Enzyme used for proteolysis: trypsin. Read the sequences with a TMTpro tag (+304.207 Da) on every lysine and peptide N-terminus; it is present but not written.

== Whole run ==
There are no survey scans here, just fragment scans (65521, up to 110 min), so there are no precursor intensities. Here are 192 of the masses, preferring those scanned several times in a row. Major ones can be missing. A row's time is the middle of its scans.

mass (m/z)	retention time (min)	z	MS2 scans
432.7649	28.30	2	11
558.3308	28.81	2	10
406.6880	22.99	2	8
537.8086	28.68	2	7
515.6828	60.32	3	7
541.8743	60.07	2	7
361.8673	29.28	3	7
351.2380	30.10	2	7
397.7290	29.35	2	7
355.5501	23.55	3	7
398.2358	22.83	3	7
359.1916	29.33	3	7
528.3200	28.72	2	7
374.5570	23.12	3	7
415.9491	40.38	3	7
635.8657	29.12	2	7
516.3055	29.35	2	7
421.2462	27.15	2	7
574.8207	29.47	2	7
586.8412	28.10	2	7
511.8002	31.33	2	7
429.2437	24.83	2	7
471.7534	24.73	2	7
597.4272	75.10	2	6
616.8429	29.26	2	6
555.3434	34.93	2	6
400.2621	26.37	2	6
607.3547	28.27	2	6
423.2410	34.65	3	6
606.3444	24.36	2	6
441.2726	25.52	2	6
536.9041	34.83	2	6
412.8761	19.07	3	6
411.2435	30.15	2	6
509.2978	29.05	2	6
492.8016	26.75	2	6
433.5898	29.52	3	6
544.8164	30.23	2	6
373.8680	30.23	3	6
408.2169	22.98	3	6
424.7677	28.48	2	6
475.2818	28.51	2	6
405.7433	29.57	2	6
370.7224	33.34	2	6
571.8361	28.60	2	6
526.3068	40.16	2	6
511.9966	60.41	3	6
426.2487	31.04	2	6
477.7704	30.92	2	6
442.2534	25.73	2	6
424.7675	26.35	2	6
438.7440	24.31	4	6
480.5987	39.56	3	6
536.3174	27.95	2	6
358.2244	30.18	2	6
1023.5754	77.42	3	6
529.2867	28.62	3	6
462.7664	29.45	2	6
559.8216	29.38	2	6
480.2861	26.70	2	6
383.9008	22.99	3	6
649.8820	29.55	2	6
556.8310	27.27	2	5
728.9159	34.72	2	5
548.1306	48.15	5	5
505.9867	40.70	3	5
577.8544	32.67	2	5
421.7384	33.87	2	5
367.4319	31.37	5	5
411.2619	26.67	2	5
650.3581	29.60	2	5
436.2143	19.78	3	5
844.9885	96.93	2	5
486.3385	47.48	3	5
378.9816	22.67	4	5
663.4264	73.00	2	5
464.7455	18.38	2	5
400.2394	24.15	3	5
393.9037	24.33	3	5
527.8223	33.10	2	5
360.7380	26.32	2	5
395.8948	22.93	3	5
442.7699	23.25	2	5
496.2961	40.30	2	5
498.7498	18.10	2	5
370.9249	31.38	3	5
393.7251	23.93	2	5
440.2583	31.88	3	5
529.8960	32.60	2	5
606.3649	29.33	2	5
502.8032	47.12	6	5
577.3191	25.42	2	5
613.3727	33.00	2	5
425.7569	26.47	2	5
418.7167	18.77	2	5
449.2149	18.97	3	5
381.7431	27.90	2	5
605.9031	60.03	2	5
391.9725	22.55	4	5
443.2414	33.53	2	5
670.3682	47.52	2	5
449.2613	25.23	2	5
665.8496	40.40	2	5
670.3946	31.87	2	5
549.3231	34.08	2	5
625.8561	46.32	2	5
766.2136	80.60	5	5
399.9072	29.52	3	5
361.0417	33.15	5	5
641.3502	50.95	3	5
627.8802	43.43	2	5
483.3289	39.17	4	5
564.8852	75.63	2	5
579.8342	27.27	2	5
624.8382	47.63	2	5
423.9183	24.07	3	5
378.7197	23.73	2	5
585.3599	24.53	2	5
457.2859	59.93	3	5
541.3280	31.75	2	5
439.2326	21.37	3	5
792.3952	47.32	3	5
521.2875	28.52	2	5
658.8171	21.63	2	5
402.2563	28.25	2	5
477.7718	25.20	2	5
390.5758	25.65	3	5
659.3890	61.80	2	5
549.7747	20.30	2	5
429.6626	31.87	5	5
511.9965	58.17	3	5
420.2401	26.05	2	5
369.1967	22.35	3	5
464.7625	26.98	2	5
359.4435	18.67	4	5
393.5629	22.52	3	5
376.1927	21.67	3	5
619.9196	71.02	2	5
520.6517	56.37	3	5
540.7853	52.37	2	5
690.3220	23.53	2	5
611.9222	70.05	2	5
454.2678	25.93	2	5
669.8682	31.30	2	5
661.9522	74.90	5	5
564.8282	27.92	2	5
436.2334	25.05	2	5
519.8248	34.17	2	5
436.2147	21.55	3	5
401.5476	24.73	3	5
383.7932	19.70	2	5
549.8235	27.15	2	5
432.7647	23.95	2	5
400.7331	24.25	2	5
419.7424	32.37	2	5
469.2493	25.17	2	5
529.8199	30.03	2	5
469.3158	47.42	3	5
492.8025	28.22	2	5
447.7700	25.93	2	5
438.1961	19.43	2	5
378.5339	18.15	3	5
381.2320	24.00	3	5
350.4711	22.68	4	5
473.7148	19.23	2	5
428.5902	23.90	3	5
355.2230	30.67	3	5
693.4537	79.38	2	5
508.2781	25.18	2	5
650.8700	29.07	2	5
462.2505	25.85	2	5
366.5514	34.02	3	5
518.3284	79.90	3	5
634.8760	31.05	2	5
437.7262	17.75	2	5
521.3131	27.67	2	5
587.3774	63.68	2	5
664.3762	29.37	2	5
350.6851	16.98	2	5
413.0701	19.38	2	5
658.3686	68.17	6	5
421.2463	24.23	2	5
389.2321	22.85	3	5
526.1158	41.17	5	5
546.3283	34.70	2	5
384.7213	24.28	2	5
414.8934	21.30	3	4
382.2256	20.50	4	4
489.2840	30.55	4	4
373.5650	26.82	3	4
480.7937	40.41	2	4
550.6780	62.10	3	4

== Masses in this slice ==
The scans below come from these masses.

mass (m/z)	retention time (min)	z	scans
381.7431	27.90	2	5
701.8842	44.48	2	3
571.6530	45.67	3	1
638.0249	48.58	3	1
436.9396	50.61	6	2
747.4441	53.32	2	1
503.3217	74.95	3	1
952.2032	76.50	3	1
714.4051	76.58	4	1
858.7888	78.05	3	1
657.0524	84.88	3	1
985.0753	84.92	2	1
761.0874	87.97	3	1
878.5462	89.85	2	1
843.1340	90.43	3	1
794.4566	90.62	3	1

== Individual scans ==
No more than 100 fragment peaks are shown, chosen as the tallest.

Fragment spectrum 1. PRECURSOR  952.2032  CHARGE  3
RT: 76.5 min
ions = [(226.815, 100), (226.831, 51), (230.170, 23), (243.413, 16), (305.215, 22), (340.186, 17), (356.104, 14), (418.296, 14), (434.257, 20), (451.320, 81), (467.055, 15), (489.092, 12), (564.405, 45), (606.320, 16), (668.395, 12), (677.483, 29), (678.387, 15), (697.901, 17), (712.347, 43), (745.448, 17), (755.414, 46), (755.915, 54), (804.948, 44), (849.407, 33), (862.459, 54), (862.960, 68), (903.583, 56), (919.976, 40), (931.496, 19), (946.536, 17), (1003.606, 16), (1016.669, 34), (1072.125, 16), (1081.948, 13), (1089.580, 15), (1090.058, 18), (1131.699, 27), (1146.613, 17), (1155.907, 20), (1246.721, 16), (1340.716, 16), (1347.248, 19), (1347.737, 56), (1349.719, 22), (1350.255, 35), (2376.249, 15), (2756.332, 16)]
Peak labels: 451.320 is y1, 564.405 is y2, 677.483 is y3, 903.583 is y5, 1016.669 is y6, 1131.699 is y7, 1246.721 is y8, 1003.606 is y12^2+, 1072.125 is y13^2+, 434.257 is b1, 712.347 is b3, 849.407 is b4, 697.901 is b6^2+, 755.414 is b7^2+, 804.948 is b8^2+, 862.459 is b9^2+, 919.976 is b10^2+, 946.536 is prec-NH3^3+, 340.186 is internal LPE, 305.215 is tag ion, 755.915 is b7^2+ isotope, 862.960 is b9^2+ isotope
Suggested sequence: EYDHIKDVN(deam)DLPELLK
Reliability: 99%
Runners-up: none

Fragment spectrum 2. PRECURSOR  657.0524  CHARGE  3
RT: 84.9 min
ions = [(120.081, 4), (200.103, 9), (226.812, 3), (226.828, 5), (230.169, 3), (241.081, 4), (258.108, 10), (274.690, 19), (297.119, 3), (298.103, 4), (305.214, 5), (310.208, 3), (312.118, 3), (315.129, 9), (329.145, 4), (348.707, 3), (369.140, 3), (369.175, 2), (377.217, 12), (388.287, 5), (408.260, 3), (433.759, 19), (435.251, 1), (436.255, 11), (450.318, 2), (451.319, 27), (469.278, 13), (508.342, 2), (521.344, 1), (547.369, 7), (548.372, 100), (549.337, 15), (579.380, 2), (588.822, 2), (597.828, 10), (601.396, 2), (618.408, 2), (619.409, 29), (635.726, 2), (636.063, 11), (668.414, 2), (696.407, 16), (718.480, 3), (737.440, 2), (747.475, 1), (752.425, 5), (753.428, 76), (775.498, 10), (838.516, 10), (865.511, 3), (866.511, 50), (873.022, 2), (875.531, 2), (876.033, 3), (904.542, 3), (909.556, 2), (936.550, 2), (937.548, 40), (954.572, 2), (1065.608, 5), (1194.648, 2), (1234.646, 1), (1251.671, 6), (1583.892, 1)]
Peak labels: 451.319 is y1, 548.372 is y2, 274.690 is y2^2+, 619.409 is y3, 310.208 is y3^2+, 718.480 is y4, 775.498 is y5, 904.542 is y6, 436.255 is b1, 549.337 is b2, 696.407 is b3, 753.428 is b4, 866.511 is b5, 937.548 is b6, 1065.608 is b7, 1194.648 is b8, 1251.671 is b9, 601.396 is y3-H2O, 1234.646 is b9-NH3, 408.260 is a1, 521.344 is a2, 668.414 is a3, 838.516 is a5, 909.556 is a6, 200.103 is internal AQ, 258.108 is internal QE, 297.119 is internal QEG-H2O, 315.129 is internal QEG, 329.145 is internal AQE, 120.081 is imm F, 305.214 is tag ion
Suggested sequence: MLFGLAQEGVAPK
Reliability: 99%
Runners-up: none

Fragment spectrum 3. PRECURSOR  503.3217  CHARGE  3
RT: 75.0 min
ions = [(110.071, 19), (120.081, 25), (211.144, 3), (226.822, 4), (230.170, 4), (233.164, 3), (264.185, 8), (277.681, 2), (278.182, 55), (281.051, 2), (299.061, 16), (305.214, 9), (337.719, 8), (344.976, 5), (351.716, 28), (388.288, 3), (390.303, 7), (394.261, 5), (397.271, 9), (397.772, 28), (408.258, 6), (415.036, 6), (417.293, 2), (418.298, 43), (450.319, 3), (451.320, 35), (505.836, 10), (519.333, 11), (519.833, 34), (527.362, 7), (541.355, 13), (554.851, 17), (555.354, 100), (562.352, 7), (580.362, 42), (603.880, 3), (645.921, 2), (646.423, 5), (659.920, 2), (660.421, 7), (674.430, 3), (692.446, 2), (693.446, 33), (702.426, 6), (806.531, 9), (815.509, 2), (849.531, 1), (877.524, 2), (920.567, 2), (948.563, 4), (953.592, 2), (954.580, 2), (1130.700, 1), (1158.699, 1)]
Peak labels: 451.320 is y1, 580.362 is y2, 693.446 is y3, 806.531 is y4, 953.592 is y5, 418.298 is b1, 555.354 is b2, 278.182 is b2^2+, 702.426 is b3, 351.716 is b3^2+, 815.509 is b4, 408.258 is b4^2+, 562.352 is y2-H2O, 390.303 is a1, 527.362 is a2, 674.430 is a3, 110.071 is imm H, 120.081 is imm F, 305.214 is tag ion
Suggested sequence: IHFLLEK
Reliability: 99%
Runners-up: none

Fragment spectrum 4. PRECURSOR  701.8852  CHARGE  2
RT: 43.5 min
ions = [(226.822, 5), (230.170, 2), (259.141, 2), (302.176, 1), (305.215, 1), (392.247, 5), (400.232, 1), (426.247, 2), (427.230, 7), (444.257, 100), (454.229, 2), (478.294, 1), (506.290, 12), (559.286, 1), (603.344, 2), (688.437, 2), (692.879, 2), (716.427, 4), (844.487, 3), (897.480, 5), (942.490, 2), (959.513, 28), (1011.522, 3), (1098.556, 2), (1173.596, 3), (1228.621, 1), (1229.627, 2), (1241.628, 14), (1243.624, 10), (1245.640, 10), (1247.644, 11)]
Peak labels: 444.257 is y4, 559.286 is y5, 897.480 is y8, 1011.522 is y9, 392.247 is b1, 506.290 is b2, 603.344 is b3, 716.427 is b4, 844.487 is b5, 959.513 is b6, 259.141 is y2-NH3, 426.247 is y4-H2O, 427.230 is y4-NH3, 942.490 is b6-NH3, 478.294 is a2, 688.437 is a4, 692.879 is prec-H2O^2+, 454.229 is internal PLQD, 305.215 is tag ion
Suggested sequence: SNPLQDPATR
Reliability: 99%
Runners-up: none

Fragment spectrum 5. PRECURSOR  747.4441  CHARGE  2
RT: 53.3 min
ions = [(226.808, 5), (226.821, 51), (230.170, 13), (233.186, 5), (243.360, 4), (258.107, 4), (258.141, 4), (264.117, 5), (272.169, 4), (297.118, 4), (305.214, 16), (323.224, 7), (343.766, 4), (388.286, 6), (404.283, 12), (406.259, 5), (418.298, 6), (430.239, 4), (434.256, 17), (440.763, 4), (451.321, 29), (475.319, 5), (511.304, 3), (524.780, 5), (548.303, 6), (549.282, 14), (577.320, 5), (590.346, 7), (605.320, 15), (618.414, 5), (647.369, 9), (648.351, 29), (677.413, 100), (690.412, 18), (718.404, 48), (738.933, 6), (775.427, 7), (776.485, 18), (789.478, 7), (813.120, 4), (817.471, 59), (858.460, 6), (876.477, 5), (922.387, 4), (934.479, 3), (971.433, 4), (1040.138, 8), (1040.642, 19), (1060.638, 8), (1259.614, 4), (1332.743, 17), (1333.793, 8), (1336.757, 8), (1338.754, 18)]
Peak labels: 451.321 is y1, 677.413 is y3, 776.485 is y4, 1060.638 is y7, 434.256 is b1, 548.303 is b2, 605.320 is b3, 718.404 is b4, 817.471 is b5, 406.259 is a1, 577.320 is a3, 690.412 is a4, 789.478 is a5, 738.933 is prec-NH3^2+, 305.214 is tag ion
Suggested sequence: ENGIVPEK
Reliability: 99%
Runners-up: none

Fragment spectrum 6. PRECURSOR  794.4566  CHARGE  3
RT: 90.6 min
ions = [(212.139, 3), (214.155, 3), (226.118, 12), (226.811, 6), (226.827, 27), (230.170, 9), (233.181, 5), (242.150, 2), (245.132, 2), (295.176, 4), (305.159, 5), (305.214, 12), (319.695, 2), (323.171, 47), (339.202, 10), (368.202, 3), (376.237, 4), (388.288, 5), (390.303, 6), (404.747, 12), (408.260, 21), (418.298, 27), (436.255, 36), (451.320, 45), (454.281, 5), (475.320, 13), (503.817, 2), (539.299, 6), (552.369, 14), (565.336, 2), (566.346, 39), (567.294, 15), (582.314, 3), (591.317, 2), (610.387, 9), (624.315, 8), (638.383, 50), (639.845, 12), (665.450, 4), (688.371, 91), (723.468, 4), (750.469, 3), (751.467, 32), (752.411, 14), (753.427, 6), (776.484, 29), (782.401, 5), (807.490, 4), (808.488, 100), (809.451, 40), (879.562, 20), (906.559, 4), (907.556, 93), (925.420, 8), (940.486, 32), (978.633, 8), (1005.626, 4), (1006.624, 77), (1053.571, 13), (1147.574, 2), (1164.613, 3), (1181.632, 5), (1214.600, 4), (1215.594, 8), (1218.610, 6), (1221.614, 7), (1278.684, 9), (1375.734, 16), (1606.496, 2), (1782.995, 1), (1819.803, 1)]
Peak labels: 451.320 is y1, 566.346 is y2, 809.451 is y4, 940.486 is y5, 1053.571 is y6, 1181.632 is y7, 591.317 is y7^2+, 1278.684 is y8, 639.845 is y8^2+, 1375.734 is y9, 688.371 is y9^2+, 418.298 is b1, 475.320 is b2, 638.383 is b3, 751.467 is b4, 808.488 is b5, 907.556 is b6, 1006.624 is b7, 368.202 is y3-NH3^2+, 1164.613 is y7-NH3, 582.314 is y7-H2O^2+, 390.303 is a1, 610.387 is a3, 723.468 is a4, 879.562 is a6, 978.633 is a7, 214.155 is internal QI-CO, 226.118 is internal PQ, 242.150 is internal QI, 245.132 is internal IM, 323.171 is internal PPQ, 339.202 is internal PQI, 436.255 is internal PPQI, 567.294 is internal PPQIM, 624.315 is internal PPQIMG, 305.214 is tag ion
Suggested sequence: IGYIGVVPPQIMGWDK
Reliability: 99%
Runners-up: none

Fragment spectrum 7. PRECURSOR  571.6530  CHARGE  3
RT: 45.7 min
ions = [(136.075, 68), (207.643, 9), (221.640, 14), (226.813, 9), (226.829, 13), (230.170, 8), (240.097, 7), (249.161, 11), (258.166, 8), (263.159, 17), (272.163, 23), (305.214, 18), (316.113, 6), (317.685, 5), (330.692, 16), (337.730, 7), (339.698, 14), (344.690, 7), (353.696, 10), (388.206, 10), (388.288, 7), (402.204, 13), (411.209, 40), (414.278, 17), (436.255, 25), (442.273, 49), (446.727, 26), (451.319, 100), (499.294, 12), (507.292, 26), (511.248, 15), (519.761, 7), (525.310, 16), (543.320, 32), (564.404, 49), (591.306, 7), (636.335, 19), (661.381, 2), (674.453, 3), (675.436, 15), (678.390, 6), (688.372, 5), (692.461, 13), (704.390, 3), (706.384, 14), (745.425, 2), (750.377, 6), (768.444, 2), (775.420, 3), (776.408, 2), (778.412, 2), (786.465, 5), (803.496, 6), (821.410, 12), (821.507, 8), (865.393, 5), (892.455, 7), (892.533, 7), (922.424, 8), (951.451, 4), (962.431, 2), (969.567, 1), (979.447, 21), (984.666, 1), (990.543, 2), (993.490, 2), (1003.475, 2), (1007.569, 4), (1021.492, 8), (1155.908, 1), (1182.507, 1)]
Peak labels: 451.319 is y1, 564.404 is y2, 692.461 is y3, 821.507 is y4, 1007.569 is y6, 442.273 is b1, 221.640 is b1^2+, 543.320 is b2, 272.163 is b2^2+, 706.384 is b3, 353.696 is b3^2+, 821.410 is b4, 411.209 is b4^2+, 892.455 is b5, 446.727 is b5^2+, 1021.492 is b6, 511.248 is b6^2+, 674.453 is y3-H2O, 675.436 is y3-NH3, 803.496 is y4-H2O, 990.543 is y6-NH3, 525.310 is b2-H2O, 263.159 is b2-H2O^2+, 688.372 is b3-H2O, 344.690 is b3-H2O^2+, 402.204 is b4-H2O^2+, 1003.475 is b6-H2O, 414.278 is a1, 678.390 is a3, 993.490 is a6, 316.113 is internal N(deam)AE, 136.075 is imm Y, 305.214 is tag ion
Suggested sequence: HTYN(deam)AEQLK
Reliability: 99%
Runners-up: none

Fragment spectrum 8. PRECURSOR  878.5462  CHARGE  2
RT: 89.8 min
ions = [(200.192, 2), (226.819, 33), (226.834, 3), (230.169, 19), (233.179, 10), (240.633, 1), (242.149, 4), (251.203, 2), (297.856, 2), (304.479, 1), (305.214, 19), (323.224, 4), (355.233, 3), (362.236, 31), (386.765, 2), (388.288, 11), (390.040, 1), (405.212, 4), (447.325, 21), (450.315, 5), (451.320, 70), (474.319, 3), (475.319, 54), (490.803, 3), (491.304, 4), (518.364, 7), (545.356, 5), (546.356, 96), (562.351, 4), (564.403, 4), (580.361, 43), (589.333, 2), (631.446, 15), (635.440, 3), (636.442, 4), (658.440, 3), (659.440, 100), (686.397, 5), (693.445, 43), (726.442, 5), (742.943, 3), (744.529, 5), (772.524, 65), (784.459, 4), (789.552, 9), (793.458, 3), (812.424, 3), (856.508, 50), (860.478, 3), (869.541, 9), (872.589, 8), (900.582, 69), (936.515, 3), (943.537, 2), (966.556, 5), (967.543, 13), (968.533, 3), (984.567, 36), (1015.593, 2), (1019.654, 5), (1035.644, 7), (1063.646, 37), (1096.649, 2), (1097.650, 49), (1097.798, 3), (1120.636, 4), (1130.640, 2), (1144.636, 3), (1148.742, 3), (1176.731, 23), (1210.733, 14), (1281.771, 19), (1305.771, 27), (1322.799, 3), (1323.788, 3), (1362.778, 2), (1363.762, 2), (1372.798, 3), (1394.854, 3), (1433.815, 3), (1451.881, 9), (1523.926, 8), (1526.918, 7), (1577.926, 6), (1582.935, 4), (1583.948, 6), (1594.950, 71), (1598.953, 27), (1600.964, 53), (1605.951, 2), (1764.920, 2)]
Peak labels: 451.320 is y1, 580.361 is y2, 693.445 is y3, 856.508 is y4, 984.567 is y5, 1097.650 is y6, 1210.733 is y7, 1281.771 is y8, 1394.854 is y9, 362.236 is b1, 475.319 is b2, 546.356 is b3, 659.440 is b4, 772.524 is b5, 900.582 is b6, 1063.646 is b7, 1176.731 is b8, 1305.771 is b9, 562.351 is y2-H2O, 966.556 is y5-H2O, 967.543 is y5-NH3, 447.325 is a2, 518.364 is a3, 631.446 is a4, 744.529 is a5, 872.589 is a6, 1035.644 is a7, 1148.742 is a8, 869.541 is prec-H2O^2+, 242.149 is internal LQ, 355.233 is internal ILQ, 405.212 is internal LQY, 305.214 is tag ion
Suggested sequence: GIAILQYLEK
Reliability: 99%
Runners-up: none

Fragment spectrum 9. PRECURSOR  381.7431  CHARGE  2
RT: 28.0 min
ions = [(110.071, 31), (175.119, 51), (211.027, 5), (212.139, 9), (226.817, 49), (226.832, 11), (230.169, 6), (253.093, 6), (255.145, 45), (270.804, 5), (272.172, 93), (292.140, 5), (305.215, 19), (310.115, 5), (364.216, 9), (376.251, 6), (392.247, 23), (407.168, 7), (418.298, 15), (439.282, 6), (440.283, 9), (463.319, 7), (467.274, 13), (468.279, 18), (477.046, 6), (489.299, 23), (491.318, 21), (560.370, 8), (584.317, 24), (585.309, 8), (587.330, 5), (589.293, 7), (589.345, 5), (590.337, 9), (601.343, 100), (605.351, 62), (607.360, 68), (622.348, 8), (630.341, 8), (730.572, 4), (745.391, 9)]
Peak labels: none made
Suggested sequence: none found

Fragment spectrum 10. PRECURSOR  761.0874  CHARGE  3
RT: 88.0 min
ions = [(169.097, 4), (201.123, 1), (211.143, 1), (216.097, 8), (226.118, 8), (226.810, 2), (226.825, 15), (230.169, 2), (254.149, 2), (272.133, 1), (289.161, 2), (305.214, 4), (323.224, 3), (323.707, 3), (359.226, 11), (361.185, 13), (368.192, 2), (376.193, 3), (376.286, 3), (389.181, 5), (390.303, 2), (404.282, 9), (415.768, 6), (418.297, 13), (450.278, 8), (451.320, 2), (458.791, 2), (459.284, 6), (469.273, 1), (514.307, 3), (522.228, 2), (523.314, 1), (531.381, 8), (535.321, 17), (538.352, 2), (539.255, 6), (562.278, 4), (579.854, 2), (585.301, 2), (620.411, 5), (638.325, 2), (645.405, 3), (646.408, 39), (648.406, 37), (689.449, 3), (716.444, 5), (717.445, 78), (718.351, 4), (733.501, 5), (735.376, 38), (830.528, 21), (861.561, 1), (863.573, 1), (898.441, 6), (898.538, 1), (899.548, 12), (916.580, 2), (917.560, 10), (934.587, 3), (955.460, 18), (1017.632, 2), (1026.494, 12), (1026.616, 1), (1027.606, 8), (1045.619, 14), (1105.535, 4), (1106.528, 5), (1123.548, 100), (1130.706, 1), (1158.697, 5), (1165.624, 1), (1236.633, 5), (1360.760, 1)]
Peak labels: 289.161 is y2, 376.193 is y3, 539.255 is y4, 638.325 is y5, 735.376 is y6, 368.192 is y6^2+, 898.441 is y7, 955.460 is y8, 1026.494 is y9, 1123.548 is y10, 562.278 is y10^2+, 1236.633 is y11, 418.297 is b1, 531.381 is b2, 646.408 is b3, 717.445 is b4, 830.528 is b5, 917.560 is b6, 1045.619 is b7, 1158.697 is b8, 272.133 is y2-NH3, 522.228 is y4-NH3, 718.351 is y6-NH3, 1105.535 is y10-H2O, 1106.528 is y10-NH3, 899.548 is b6-H2O, 1027.606 is b7-H2O, 390.303 is a1, 689.449 is a4, 1130.706 is a8, 169.097 is internal PA, 201.123 is internal LS, 211.143 is internal LP, 216.097 is internal SQ, 226.118 is internal PAG, 389.181 is internal PAGY, 585.301 is internal PAGYPV, 305.214 is tag ion
Suggested sequence: LIDALSQLPAGYPVYSNR
Reliability: 99%
Runners-up: none

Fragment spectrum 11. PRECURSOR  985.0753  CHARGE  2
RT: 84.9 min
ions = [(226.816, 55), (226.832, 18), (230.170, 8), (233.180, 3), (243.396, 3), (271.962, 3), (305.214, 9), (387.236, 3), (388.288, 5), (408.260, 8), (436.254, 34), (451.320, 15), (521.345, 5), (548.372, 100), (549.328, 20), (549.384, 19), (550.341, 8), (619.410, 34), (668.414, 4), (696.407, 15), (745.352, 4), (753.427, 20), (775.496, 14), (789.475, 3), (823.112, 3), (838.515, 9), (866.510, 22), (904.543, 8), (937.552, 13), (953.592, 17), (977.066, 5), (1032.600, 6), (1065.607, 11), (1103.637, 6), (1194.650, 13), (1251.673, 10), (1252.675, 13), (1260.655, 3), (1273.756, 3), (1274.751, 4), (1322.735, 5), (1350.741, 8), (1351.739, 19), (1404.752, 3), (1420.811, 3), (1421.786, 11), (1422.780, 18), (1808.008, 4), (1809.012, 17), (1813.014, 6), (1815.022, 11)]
Same neutral mass as scan 2, in a different charge state and at about the same time. Shared peaks include that scan's b7, b8, b9, y1, y2, y3, y5 and y6.
Peak labels: 451.320 is y1, 548.372 is y2, 619.410 is y3, 775.496 is y5, 904.543 is y6, 1032.600 is y7, 1103.637 is y8, 1420.811 is y11, 436.254 is b1, 696.407 is b3, 753.427 is b4, 866.510 is b5, 937.552 is b6, 1065.607 is b7, 1194.650 is b8, 1251.673 is b9, 1350.741 is b10, 1421.786 is b11, 1404.752 is b11-NH3, 408.260 is a1, 521.345 is a2, 668.414 is a3, 838.515 is a5, 305.214 is tag ion, 1252.675 is b9 isotope, 1422.780 is b11 isotope
Suggested sequence: MLFGLAQEGVAPK
Reliability: 99%
Runners-up: none

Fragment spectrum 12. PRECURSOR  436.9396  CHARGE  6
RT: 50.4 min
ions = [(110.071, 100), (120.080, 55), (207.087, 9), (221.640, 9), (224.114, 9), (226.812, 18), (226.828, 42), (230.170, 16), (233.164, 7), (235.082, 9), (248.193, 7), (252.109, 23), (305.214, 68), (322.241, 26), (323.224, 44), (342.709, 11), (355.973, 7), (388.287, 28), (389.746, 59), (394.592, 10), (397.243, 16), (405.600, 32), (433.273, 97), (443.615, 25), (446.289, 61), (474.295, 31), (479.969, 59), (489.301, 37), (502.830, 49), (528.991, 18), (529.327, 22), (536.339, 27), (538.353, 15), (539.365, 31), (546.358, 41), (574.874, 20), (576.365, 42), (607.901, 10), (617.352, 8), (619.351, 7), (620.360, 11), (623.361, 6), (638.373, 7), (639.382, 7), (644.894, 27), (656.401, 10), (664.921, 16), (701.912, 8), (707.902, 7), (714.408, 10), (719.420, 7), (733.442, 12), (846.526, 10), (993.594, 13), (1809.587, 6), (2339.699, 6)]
Peak labels: 389.746 is y4^2+, 446.289 is y5^2+, 502.830 is y6^2+, 576.365 is y7^2+, 644.894 is y8^2+, 701.912 is y9^2+, 433.273 is b1, 546.358 is b2, 539.365 is b4^2+, 607.901 is b5^2+, 405.600 is b5^3+, 664.921 is b6^2+, 443.615 is b6^3+, 733.442 is b7^2+, 489.301 is b7^3+, 529.327 is b2-NH3, 656.401 is b6-NH3^2+, 224.114 is internal HN-CO, 252.109 is internal HN, 110.071 is imm H, 120.080 is imm F, 305.214 is tag ion
Suggested sequence: QLVKHNHFLLNGKR
Reliability: 99%
Runners-up: none

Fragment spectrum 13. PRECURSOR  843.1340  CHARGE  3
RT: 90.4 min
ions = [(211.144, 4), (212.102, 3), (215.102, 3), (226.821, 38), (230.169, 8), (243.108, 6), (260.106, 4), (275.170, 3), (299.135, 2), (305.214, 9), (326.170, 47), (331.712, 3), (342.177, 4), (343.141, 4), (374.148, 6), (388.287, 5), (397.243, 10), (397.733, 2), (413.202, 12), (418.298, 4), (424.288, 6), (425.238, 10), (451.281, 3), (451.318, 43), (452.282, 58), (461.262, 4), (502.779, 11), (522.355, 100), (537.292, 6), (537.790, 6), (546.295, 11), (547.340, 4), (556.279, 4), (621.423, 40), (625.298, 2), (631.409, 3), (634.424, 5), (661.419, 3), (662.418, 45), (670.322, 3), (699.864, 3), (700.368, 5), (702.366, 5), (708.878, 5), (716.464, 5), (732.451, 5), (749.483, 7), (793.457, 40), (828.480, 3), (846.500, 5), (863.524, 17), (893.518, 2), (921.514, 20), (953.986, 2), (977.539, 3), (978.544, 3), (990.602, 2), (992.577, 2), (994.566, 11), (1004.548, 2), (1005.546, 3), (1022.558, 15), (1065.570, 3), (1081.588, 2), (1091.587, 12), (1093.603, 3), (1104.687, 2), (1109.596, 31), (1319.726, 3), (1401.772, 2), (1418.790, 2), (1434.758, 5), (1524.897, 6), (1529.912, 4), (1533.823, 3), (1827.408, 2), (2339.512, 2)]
Peak labels: 451.318 is y1, 522.355 is y2, 621.423 is y3, 749.483 is y4, 863.524 is y5, 994.566 is y6, 1418.790 is y10, 452.282 is b1, 662.418 is b3, 793.457 is b4, 921.514 is b5, 1022.558 is b6, 1109.596 is b7, 1319.726 is b9, 1434.758 is b10, 1533.823 is b11, 732.451 is y4-NH3, 846.500 is y5-NH3, 977.539 is y6-NH3, 1401.772 is y10-NH3, 1004.548 is b6-H2O, 1005.546 is b6-NH3, 1091.587 is b7-H2O, 424.288 is a1, 634.424 is a3, 893.518 is a5, 211.144 is internal PL, 215.102 is internal DV, 243.108 is internal NQ, 260.106 is internal MQ, 326.170 is internal PLD, 342.177 is internal NQV, 374.148 is internal MNQ, 413.202 is internal SPLD, 425.238 is internal PLDV, 556.279 is internal PLDVM, 670.322 is internal PLDVMN, 305.214 is tag ion, 978.544 is y6-NH3 isotope
Suggested sequence: FPLMQTSPLDVMNQVAK
Reliability: 99%
Runners-up: none

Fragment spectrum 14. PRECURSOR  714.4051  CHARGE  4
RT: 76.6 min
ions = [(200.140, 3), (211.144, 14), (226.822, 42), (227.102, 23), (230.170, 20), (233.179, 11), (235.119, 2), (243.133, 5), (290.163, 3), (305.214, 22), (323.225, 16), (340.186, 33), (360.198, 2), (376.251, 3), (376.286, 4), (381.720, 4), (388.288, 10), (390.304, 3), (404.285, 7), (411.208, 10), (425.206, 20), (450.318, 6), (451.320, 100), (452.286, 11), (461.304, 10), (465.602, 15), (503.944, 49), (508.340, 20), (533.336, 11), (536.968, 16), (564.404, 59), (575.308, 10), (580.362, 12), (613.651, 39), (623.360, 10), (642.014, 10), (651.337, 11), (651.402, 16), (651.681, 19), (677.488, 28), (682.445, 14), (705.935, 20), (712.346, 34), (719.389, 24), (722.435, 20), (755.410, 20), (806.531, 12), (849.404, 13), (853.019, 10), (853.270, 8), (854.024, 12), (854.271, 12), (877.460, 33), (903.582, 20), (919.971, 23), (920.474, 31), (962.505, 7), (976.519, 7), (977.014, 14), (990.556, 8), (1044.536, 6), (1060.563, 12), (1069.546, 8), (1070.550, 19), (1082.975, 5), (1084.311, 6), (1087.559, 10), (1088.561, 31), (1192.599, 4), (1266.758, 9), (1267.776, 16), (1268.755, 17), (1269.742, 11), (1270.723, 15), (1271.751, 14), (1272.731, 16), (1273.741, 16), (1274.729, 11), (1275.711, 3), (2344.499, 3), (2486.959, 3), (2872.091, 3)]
Same neutral mass as scan 1, at another charge and at about the same time. The peaks in common include that scan's b3, b4, b7^2+, b10^2+, y1, y2, y3 and y5.
Peak labels: 451.320 is y1, 564.404 is y2, 677.488 is y3, 806.531 is y4, 903.582 is y5, 712.346 is b3, 849.404 is b4, 425.206 is b4^2+, 465.602 is b6^3+, 755.410 is b7^2+, 503.944 is b7^3+, 536.968 is b8^3+, 575.308 is b9^3+, 919.971 is b10^2+, 613.651 is b10^3+, 976.519 is b11^2+, 340.186 is internal LPE, 305.214 is tag ion, 920.474 is b10^2+ isotope, 977.014 is b11^2+ isotope
Suggested sequence: EYDHIKDVN(deam)DLPELLK
Reliability: 95%
Runners-up: none

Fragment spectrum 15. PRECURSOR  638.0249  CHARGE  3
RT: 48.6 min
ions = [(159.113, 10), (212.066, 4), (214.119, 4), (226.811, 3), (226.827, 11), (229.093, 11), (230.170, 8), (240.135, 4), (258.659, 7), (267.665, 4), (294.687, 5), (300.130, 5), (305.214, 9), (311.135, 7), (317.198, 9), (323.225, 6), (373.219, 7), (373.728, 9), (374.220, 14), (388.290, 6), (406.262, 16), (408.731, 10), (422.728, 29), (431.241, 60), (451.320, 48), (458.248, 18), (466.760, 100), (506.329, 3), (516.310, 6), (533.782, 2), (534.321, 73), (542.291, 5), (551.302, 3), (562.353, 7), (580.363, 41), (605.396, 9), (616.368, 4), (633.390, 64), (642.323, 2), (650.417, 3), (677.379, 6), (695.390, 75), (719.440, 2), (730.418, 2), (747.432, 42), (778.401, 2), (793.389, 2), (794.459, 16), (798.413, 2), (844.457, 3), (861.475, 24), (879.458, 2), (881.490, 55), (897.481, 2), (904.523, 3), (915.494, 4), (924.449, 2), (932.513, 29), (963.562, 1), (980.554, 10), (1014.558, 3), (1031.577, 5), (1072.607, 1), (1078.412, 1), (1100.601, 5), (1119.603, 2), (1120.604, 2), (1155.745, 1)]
Peak labels: 451.320 is y1, 580.363 is y2, 695.390 is y3, 794.459 is y4, 881.490 is y5, 980.554 is y6, 406.262 is b1, 534.321 is b2, 633.390 is b3, 747.432 is b4, 861.475 is b5, 932.513 is b6, 1031.577 is b7, 562.353 is y2-H2O, 677.379 is y3-H2O, 516.310 is b2-H2O, 616.368 is b3-NH3, 915.494 is b6-NH3, 1014.558 is b7-NH3, 1100.601 is b8-H2O, 506.329 is a2, 605.396 is a3, 719.440 is a4, 904.523 is a6, 214.119 is internal VN, 229.093 is internal NN, 300.130 is internal NNA, 305.214 is tag ion
Suggested sequence: TQVNNAVSVDEK
Reliability: 99%
Runners-up: none

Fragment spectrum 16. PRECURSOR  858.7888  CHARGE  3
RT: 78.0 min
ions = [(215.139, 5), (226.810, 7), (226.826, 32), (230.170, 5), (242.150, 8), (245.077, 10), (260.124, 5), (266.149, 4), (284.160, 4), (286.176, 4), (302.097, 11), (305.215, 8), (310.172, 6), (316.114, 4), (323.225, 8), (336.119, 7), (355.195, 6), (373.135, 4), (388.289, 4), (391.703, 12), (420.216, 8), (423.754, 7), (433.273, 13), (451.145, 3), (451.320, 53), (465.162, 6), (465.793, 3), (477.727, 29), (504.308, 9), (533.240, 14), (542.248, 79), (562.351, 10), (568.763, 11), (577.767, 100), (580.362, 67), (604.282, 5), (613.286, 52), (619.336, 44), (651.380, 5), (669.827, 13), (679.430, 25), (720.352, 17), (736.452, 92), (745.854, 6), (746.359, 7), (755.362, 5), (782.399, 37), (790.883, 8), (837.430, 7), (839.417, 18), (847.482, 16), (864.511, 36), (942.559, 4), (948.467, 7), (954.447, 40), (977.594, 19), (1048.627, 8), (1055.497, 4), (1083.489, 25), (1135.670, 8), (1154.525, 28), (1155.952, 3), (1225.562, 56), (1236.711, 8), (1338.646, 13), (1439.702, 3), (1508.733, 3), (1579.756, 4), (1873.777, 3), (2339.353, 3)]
Peak labels: 451.320 is y1, 580.362 is y2, 679.430 is y3, 736.452 is y4, 864.511 is y5, 977.594 is y6, 1048.627 is y7, 1135.670 is y8, 1236.711 is y9, 433.273 is b1, 504.308 is b2, 619.336 is b3, 782.399 is b4, 839.417 is b5, 954.447 is b6, 1083.489 is b7, 1154.525 is b8, 1225.562 is b9, 1338.646 is b10, 1439.702 is b11, 562.351 is y2-H2O, 847.482 is y5-NH3, 423.754 is y5-H2O^2+, 1579.756 is b13-H2O, 1055.497 is a7, 215.139 is internal LT, 242.150 is internal LQ, 245.077 is internal DE, 260.124 is internal TSA, 286.176 is internal ALT, 302.097 is internal GDE, 316.114 is internal DEA, 336.119 is internal DYG, 373.135 is internal GDEA, 451.145 is internal DYGD, 465.162 is internal YGDE, 305.215 is tag ion
Suggested sequence: QADYGDEAALTSALQGVEK
Reliability: 99%
Runners-up: none

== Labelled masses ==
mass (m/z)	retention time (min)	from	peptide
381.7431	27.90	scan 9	unlabelled
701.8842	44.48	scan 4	SNPLQDPATR
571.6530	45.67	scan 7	HTYN(deam)AEQLK
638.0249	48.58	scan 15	TQVNNAVSVDEK
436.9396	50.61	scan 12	QLVKHNHFLLNGKR
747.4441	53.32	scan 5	ENGIVPEK
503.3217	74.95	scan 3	IHFLLEK
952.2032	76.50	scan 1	EYDHIKDVN(deam)DLPELLK
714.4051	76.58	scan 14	EYDHIKDVN(deam)DLPELLK
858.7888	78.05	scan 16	QADYGDEAALTSALQGVEK
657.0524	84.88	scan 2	MLFGLAQEGVAPK
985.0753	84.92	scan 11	MLFGLAQEGVAPK
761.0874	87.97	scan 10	LIDALSQLPAGYPVYSNR
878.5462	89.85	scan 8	GIAILQYLEK
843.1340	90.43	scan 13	FPLMQTSPLDVMNQVAK
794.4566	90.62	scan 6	IGYIGVVPPQIMGWDK